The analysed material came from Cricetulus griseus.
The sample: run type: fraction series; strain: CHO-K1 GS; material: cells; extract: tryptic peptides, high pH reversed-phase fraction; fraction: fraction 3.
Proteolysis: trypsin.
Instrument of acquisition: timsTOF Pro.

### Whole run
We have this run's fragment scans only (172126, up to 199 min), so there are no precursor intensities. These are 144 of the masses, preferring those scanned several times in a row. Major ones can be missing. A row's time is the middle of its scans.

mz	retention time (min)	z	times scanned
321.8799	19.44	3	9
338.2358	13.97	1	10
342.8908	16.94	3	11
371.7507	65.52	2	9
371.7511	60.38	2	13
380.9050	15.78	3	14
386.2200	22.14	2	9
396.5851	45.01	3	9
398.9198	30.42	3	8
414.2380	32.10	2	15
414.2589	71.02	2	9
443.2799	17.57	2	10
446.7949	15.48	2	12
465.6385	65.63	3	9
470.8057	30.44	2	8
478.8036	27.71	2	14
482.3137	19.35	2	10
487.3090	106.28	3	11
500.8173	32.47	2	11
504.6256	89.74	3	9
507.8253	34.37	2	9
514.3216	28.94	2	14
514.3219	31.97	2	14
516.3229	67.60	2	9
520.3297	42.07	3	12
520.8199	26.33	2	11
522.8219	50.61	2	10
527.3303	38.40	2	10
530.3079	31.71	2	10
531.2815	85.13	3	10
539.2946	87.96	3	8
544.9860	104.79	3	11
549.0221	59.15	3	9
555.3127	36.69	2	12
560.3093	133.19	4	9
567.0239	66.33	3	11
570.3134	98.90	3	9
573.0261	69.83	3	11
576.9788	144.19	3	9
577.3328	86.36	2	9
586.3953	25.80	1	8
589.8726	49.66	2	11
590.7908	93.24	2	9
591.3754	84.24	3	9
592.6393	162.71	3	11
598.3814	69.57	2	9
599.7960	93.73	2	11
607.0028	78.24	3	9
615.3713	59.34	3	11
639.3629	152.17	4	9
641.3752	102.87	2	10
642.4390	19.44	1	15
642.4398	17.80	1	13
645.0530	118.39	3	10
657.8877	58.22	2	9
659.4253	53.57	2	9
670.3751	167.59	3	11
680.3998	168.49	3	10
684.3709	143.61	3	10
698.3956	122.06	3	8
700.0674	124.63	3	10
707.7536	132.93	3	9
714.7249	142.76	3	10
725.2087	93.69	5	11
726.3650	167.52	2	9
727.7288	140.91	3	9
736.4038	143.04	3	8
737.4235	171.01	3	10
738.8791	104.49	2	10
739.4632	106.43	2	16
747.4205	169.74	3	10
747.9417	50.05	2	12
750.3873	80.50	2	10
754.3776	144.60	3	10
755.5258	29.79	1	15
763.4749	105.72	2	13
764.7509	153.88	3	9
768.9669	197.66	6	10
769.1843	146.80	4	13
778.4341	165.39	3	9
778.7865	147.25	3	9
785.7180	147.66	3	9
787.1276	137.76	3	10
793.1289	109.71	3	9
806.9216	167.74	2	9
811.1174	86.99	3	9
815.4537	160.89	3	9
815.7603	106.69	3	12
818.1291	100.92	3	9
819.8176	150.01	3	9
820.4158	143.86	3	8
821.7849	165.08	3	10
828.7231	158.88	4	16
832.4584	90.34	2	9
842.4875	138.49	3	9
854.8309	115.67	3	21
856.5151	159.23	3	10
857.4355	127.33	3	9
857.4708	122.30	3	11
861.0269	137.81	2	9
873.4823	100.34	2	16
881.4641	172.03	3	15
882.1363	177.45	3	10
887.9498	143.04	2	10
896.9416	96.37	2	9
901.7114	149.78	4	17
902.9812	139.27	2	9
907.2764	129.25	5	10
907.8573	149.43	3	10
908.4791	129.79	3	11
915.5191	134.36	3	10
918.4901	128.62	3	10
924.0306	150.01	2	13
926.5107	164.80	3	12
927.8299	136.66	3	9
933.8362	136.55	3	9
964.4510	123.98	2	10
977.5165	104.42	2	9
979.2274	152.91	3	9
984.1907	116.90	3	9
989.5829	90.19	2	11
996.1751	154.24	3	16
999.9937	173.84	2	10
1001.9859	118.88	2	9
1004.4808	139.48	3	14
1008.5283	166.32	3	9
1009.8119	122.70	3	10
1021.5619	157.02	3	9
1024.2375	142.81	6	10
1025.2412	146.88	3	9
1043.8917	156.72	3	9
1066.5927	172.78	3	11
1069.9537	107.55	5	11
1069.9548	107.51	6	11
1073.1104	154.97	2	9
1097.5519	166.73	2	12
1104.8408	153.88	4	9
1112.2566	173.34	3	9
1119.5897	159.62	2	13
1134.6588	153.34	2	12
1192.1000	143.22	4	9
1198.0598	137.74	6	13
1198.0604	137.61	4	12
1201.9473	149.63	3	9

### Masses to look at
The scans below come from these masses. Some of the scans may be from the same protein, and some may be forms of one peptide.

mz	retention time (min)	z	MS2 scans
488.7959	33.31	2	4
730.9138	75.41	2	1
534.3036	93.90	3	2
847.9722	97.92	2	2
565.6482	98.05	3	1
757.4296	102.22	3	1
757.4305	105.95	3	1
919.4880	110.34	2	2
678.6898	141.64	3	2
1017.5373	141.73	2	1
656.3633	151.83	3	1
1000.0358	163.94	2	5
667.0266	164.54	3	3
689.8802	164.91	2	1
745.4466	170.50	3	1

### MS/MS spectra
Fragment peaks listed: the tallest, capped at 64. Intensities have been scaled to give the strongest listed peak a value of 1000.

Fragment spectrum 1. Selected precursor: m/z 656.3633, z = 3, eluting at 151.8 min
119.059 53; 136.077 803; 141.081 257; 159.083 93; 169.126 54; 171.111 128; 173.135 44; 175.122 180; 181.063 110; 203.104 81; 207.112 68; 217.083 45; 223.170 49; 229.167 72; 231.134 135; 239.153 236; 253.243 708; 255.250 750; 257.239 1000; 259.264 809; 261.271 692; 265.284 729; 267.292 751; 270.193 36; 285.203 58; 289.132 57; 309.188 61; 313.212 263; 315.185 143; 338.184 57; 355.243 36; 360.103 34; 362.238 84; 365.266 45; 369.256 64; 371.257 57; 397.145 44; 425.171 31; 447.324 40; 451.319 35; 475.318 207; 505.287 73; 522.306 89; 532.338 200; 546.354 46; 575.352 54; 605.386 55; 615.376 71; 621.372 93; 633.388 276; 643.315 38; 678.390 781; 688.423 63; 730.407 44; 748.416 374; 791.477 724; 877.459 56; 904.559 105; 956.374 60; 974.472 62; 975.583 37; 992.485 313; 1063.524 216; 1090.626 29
Candidate sequences:
#1 [TMTpro]-GLGTDEDAIIGVLAYR	0.99
Peak identities:
136.077,Imm-Y
175.122,y(1)
338.184,y(2)
360.103,internal DED
362.238,b(1)
447.324,a(2)
475.318,b(2)
522.306,y(4)
532.338,b(3)
615.376,b(4)-H2O
621.372,y(5)
633.388,b(4)
678.390,y(6)
730.407,b(5)-H2O
748.416,b(5)
791.477,y(7)
877.459,b(6)
904.559,y(8)
974.472,b(7)-H2O
975.583,y(9)
992.485,b(7)
1063.524,b(8)
1090.626,y(10)

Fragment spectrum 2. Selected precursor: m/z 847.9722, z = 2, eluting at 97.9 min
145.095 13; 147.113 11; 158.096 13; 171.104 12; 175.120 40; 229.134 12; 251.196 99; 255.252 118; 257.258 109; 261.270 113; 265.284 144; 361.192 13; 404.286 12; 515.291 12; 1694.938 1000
Candidate sequences:
#1 [TMTpro]-VLASTQFEPTAAR	0.90
Peak identities:
175.120,y(1)
229.134,y(2)-NH3
404.286,b(1)
515.291,y(5)
1694.938,parent

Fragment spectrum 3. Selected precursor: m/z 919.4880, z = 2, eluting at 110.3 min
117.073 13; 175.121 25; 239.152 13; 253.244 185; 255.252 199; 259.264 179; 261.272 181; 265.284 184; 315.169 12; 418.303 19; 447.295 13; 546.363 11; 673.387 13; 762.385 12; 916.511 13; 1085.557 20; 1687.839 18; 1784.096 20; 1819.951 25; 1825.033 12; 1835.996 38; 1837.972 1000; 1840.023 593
Candidate sequences:
#1 [TMTpro]-AASGFNAIEDAQALR	0.60
#2 [TMTpro]-AAVGRVC[Carbamidomethyl]C[Carbamidomethyl]GRQGSR	0.05
Peak identities, taking the likeliest candidate:
175.121,y(1)
447.295,b(2)
1837.972,parent

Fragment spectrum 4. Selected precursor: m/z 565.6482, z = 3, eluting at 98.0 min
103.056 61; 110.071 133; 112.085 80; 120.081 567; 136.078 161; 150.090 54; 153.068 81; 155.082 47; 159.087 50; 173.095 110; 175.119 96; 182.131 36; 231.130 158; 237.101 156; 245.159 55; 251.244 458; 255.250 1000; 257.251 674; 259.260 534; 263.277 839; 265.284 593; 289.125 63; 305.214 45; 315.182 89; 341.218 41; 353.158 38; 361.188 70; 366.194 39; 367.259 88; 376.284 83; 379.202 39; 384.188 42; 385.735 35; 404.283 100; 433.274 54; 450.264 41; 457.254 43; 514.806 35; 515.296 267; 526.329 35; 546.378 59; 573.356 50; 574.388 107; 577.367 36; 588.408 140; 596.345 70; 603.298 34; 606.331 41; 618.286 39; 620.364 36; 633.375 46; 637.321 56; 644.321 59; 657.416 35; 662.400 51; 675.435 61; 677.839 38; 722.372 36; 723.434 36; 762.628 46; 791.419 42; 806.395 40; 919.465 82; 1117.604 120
Same neutral mass as scan 2, in a different charge state and at about the same time. The peaks in common include scan 2's b(1), y(1) and y(5).
Candidate sequences:
#1 [TMTpro]-VLASTQFEPTAAR	0.99
Peak identities:
120.081,Imm-F
175.119,y(1)
305.214,whole tag
376.284,a(1)
404.283,b(1)
515.296,y(5)
588.408,b(3)
637.321,y(12)-H2O 2+
657.416,b(4)-H2O
675.435,b(4)
791.419,y(7)
919.465,y(8)

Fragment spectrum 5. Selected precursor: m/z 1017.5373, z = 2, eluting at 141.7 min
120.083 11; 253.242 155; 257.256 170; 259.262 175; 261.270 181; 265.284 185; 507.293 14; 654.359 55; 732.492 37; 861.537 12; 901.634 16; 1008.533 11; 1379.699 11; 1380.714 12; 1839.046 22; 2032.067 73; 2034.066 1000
Candidate sequences:
#1 [TMTpro]-MAFPC[Carbamidomethyl]FDEPALK[TMTpro]	0.90
Peak identities:
120.083,Imm-F
507.293,b(2)
654.359,b(3)
732.492,y(4)
861.537,y(5)
1008.533,parent-H2O 2+
1380.714,y(9)
2034.066,parent

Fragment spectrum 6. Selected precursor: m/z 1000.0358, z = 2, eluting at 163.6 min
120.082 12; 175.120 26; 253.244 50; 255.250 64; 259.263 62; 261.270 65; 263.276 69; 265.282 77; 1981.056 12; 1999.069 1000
Candidate sequences:
#1 [TMTpro]-SETSGSFEDALLAIVR	0.60
Peak identities:
120.082,Imm-F
175.120,y(1)
1999.069,parent

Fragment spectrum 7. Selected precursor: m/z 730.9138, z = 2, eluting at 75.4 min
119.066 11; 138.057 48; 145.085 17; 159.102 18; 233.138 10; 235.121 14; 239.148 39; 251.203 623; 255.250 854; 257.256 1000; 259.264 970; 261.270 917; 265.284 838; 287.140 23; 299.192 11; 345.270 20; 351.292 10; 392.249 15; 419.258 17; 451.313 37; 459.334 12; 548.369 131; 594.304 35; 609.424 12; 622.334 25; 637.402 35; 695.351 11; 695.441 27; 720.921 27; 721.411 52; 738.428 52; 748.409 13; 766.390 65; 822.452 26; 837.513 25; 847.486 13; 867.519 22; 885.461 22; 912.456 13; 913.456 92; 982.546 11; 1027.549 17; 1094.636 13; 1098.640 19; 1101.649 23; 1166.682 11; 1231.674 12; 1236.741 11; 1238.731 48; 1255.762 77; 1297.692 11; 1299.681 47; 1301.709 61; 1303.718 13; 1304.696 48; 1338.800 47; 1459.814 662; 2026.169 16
Candidate sequences:
#1 [TMTpro]-SSDTAFPK[TMTpro]	0.90
Peak identities:
392.249,b(1)
451.313,y(1)
548.369,y(2)
594.304,b(3)
695.351,b(4)
695.441,y(3)
766.390,b(5)
867.519,y(5)
885.461,a(6)
913.456,b(6)
982.546,y(6)

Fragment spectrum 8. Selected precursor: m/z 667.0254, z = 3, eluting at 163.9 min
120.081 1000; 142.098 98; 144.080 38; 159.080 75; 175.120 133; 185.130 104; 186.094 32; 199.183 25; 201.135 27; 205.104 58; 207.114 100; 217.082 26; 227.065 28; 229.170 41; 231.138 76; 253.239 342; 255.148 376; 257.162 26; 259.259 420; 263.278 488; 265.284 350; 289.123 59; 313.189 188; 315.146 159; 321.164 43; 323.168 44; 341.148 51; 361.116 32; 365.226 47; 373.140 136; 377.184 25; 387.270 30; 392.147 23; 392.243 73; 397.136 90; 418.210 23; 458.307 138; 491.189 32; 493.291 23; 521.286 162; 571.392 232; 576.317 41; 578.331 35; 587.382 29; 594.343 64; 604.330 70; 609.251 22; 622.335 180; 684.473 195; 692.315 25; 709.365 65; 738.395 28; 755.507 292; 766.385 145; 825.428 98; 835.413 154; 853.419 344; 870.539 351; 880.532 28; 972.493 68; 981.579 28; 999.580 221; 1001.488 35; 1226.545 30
Candidate sequences:
#1 [TMTpro]-SETSGSFEDALLAIVR	0.99
Peak identities:
120.081,Imm-F
175.120,y(1)
257.162,y(2)-NH3
387.270,y(3)
392.147,internal FED
392.243,b(1)
458.307,y(4)
493.291,a(2)
521.286,b(2)
571.392,y(5)
594.343,a(3)
604.330,b(3)-H2O
622.335,b(3)
684.473,y(6)
709.365,b(4)
738.395,a(5)
755.507,y(7)
766.385,b(5)
825.428,a(6)
835.413,b(6)-H2O
853.419,b(6)
870.539,y(8)
981.579,y(9)-H2O
999.580,y(9)
1226.545,b(9)-H2O

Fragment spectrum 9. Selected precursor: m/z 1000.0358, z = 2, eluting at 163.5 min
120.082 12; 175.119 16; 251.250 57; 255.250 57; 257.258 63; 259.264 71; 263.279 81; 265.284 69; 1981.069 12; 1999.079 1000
Candidate sequences:
#1 [TMTpro]-SETSGSFEDALLAIVR	0.60
Peak identities:
120.082,Imm-F
175.119,y(1)
1999.079,parent

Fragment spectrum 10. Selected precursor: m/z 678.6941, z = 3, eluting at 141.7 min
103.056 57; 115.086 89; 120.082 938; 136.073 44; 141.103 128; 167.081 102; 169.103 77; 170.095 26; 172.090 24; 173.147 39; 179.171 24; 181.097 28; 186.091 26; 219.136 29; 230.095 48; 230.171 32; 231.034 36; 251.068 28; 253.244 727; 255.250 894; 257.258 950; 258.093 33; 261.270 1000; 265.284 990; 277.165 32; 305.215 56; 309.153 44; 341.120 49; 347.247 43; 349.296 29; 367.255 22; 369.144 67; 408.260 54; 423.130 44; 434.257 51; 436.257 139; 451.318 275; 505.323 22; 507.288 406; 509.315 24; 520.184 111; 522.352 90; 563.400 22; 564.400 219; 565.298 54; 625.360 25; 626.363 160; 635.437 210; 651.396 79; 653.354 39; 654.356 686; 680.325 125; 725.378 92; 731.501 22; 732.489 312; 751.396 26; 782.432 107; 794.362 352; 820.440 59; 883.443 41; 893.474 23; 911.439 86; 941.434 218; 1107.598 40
Same neutral mass as scan 5, at another charge and at about the same time. Shared peaks include scan 5's b(2), b(3) and y(4).
Candidate sequences:
#1 [TMTpro]-MAFPC[Carbamidomethyl]FDEPALK[TMTpro]	0.99
Peak identities:
120.082,Imm-F
305.215,whole tag
408.260,a(1)
423.130,internal C[Carbamidomethyl]FD
436.257,b(1)
451.318,y(1)
507.288,b(2)
520.184,internal PC[Carbamidomethyl]FD
564.400,y(2)
626.363,a(3)
635.437,y(3)
654.356,b(3)
732.489,y(4)
883.443,a(5)
911.439,b(5)

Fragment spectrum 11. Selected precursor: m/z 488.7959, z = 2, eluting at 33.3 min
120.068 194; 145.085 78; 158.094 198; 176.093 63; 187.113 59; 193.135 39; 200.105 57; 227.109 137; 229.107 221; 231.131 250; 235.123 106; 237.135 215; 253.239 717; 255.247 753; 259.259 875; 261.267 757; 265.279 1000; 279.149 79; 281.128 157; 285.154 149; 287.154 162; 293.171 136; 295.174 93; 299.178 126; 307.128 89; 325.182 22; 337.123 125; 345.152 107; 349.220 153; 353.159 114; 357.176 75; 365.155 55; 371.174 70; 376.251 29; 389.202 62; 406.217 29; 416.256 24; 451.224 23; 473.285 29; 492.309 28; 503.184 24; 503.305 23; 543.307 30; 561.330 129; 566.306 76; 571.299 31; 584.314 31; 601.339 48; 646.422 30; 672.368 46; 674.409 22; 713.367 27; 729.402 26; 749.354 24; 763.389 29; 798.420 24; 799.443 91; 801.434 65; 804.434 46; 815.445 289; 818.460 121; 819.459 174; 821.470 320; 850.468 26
Candidate sequences:
#1 [TMTpro]-AQGGLAR	0.30
Peak identities:
158.094,y(1)-NH3
376.251,b(1)
416.256,y(4)
473.285,y(5)
561.330,b(3)
584.314,y(6)-NH3
601.339,y(6)

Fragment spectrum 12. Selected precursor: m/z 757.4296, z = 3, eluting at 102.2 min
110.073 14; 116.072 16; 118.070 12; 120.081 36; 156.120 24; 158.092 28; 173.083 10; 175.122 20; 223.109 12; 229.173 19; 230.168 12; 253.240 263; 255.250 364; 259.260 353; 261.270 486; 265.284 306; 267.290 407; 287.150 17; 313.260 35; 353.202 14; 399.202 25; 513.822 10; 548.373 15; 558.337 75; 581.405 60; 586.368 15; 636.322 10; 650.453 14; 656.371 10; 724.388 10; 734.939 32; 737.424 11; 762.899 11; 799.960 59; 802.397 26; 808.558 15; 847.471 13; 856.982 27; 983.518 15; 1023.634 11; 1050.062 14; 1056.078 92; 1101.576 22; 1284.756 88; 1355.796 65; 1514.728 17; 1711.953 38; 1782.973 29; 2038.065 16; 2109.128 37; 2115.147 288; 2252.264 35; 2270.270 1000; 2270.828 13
Candidate sequences:
#1 [TMTpro]-K[TMTpro]AASGFNAIEDAQALR	0.85
Peak identities:
120.081,Imm-F
158.092,y(1)-NH3
175.122,y(1)
558.337,y(5)
734.939,b(9) 2+
802.397,y(7)
808.558,b(2)
856.982,b(11) 2+
983.518,b(14)-NH3 2+
1023.634,b(5)
1284.756,b(7)
1355.796,b(8)
2270.270,parent

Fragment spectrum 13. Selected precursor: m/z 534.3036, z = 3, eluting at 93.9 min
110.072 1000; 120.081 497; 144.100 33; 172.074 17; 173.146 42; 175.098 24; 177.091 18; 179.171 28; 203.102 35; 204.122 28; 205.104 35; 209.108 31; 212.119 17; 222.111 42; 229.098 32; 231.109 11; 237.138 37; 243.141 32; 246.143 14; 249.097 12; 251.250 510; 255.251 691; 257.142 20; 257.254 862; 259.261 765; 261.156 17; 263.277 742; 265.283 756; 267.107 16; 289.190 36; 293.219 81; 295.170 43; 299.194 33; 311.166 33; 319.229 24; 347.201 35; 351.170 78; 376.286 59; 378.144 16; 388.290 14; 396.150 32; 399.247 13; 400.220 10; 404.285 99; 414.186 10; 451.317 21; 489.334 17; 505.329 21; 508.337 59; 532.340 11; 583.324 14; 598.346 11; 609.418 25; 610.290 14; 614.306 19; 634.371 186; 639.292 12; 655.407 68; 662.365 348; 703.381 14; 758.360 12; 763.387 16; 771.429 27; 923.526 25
Candidate sequences:
#1 [TMTpro]-VEEHFFGK[TMTpro]	0.95
Peak identities:
110.072,Imm-H
120.081,Imm-F
376.286,a(1)
396.150,internal EEH
400.220,b(4) 2+
404.285,b(1)
451.317,y(1)
505.329,a(2)
508.337,y(2)
634.371,a(3)
655.407,y(3)
662.365,b(3)

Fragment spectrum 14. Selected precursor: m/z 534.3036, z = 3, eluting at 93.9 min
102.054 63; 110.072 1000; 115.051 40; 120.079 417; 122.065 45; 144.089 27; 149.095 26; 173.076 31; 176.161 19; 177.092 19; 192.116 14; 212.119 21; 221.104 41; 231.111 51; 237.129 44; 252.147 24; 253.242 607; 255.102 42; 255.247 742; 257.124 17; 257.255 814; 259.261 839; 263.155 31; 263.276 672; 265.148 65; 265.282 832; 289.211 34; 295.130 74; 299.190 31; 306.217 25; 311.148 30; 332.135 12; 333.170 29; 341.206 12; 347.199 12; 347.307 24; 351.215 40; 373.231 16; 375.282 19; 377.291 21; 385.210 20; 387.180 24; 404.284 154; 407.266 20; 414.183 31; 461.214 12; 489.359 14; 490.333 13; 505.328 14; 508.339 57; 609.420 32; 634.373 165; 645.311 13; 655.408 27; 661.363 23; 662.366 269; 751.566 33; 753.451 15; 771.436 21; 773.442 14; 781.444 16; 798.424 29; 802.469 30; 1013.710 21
Same precursor as scan 13 and at about the same time. The peaks in common include that scan's b(1), b(3), y(2) and y(3).
Candidate sequences:
#1 [TMTpro]-VEEHFFGK[TMTpro]	0.95
Peak identities:
102.054,Imm-E
110.072,Imm-H
120.079,Imm-F
404.284,b(1)
490.333,y(2)-H2O
505.328,a(2)
508.339,y(2)
634.373,a(3)
655.408,y(3)
662.366,b(3)
802.469,y(4)

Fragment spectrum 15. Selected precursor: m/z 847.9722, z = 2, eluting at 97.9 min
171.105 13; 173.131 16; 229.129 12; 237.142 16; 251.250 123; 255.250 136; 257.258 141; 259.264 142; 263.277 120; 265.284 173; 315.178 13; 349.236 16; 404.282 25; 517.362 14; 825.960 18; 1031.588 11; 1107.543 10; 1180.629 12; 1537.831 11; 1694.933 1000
Candidate sequences:
#1 [TMTpro]-VLASTQFEPTAAR	0.90
Peak identities:
229.129,y(2)-NH3
404.282,b(1)
517.362,b(2)
1107.543,y(10)
1694.933,parent

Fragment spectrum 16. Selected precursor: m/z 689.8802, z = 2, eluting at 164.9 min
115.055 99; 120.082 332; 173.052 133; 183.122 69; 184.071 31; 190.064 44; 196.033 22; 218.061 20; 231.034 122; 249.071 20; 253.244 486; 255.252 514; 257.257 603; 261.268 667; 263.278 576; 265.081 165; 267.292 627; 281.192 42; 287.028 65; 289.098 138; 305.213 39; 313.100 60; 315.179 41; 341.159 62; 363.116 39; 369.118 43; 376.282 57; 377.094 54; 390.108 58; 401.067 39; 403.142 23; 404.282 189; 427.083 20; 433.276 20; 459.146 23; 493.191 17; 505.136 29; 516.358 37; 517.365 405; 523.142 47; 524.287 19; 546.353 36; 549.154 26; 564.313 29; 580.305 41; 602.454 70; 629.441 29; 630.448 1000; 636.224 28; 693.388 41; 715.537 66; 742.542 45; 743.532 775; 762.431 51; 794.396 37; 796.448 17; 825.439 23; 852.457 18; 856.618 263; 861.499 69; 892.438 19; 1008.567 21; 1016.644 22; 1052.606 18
Candidate sequences:
#1 [TMTpro]-VLLILC[Carbamidomethyl]GGDD	0.99
Peak identities:
249.071,y(2)
305.213,whole tag
363.116,y(4)
376.282,a(1)
390.108,internal C[Carbamidomethyl]GGD
404.282,b(1)
505.136,y(5)-H2O
517.365,b(2)
523.142,y(5)
602.454,a(3)
630.448,b(3)
636.224,y(6)
715.537,a(4)
743.532,b(4)
856.618,b(5)
1016.644,b(6)

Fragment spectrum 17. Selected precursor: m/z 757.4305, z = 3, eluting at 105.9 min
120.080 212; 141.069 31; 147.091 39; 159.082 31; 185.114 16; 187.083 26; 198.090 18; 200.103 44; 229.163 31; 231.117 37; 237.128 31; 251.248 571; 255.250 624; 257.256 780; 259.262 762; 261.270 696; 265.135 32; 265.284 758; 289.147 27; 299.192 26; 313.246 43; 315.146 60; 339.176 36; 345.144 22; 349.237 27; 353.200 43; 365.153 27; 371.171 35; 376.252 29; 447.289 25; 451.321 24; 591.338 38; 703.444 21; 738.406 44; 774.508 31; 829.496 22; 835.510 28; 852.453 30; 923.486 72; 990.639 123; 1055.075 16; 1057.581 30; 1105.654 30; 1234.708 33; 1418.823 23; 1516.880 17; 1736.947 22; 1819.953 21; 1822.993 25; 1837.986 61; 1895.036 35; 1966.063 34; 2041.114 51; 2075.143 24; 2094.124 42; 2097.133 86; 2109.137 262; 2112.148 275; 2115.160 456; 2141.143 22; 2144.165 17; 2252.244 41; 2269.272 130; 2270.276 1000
Candidate sequences:
#1 [TMTpro]-AASGFNAIEDAQALRK[TMTpro]	0.90
Peak identities:
120.080,Imm-F
376.252,b(1)
447.289,b(2)
451.321,y(1)
591.338,b(4)
738.406,b(5)
774.508,y(4)-NH3
852.453,b(6)
923.486,b(7)
990.639,y(6)
1105.654,y(7)
1234.708,y(8)
1418.823,y(10)
1736.947,y(13)
1819.953,b(15)
1895.036,y(15)
2270.276,parent

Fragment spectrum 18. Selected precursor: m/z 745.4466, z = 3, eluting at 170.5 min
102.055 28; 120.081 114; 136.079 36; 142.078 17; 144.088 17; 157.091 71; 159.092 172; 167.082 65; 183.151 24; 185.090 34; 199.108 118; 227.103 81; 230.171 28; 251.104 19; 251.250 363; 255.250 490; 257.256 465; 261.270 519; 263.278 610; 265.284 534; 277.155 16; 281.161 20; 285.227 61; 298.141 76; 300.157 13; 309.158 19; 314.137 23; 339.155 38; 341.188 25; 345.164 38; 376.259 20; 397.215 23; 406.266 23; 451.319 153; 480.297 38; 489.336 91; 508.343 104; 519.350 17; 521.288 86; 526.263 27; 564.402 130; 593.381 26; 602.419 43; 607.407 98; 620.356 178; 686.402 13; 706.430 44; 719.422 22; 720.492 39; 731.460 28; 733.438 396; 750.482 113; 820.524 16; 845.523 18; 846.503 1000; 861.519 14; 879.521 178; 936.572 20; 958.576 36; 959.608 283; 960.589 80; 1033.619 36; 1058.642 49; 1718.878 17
Candidate sequences:
#1 [TMTpro]-TDVLILPEAVEWIK[TMTpro]	0.99
Peak identities:
102.055,Imm-E
159.092,Imm-W
298.141,internal PEA
300.157,internal EAV
406.266,b(1)
451.319,y(1)
521.288,b(2)
564.402,y(2)
620.356,b(3)
733.438,b(4)
750.482,y(3)
861.519,y(4)-H2O
879.521,y(4)
959.608,b(6)
960.589,y(5)-H2O

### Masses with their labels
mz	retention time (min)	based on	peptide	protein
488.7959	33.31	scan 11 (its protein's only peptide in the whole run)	[TMTpro]-AQGGLAR (only a guess)	Oxr1, if the peptide is right (rests on one peptide)
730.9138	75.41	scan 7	[TMTpro]-SSDTAFPK[TMTpro]	Erap1
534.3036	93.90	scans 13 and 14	[TMTpro]-VEEHFFGK[TMTpro]	Erap1
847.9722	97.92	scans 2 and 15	[TMTpro]-VLASTQFEPTAAR	Erap1
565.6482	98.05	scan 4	[TMTpro]-VLASTQFEPTAAR	Erap1
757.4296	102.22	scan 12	[TMTpro]-K[TMTpro]AASGFNAIEDAQALR	Anxa4
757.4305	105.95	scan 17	[TMTpro]-AASGFNAIEDAQALRK[TMTpro]	Anxa4
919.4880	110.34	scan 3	[TMTpro]-AASGFNAIEDAQALR (uncertain)	Anxa4, if the peptide is right
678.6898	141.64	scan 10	[TMTpro]-MAFPC[Carbamidomethyl]FDEPALK[TMTpro]	Erap1
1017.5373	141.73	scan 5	[TMTpro]-MAFPC[Carbamidomethyl]FDEPALK[TMTpro]	Erap1
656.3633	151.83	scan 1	[TMTpro]-GLGTDEDAIIGVLAYR	Anxa4
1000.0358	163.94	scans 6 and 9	[TMTpro]-SETSGSFEDALLAIVR (uncertain)	Anxa4, if the peptide is right
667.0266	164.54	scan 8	[TMTpro]-SETSGSFEDALLAIVR	Anxa4
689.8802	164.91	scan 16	[TMTpro]-VLLILC[Carbamidomethyl]GGDD	Anxa4
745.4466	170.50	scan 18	[TMTpro]-TDVLILPEAVEWIK[TMTpro]	Erap1

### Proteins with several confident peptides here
- Scans 1, 8, 12, 16 and 17: 5 peptides of Annexin (Anxa4, A0A8C2LTE8). These scans cover residues 9-25, 29-44, 226-241 and 310-319 of its 319 residues. Scans 3, 6 and 9 may belong here too.
- Scans 2, 4, 5, 7, 10, 13, 14, 15 and 18: 5 peptides of Aminopeptidase (Erap1, A0A9J7FHF3). These scans cover residues 34-41, 177-201, 397-404 and 587-600 of its 941 residues.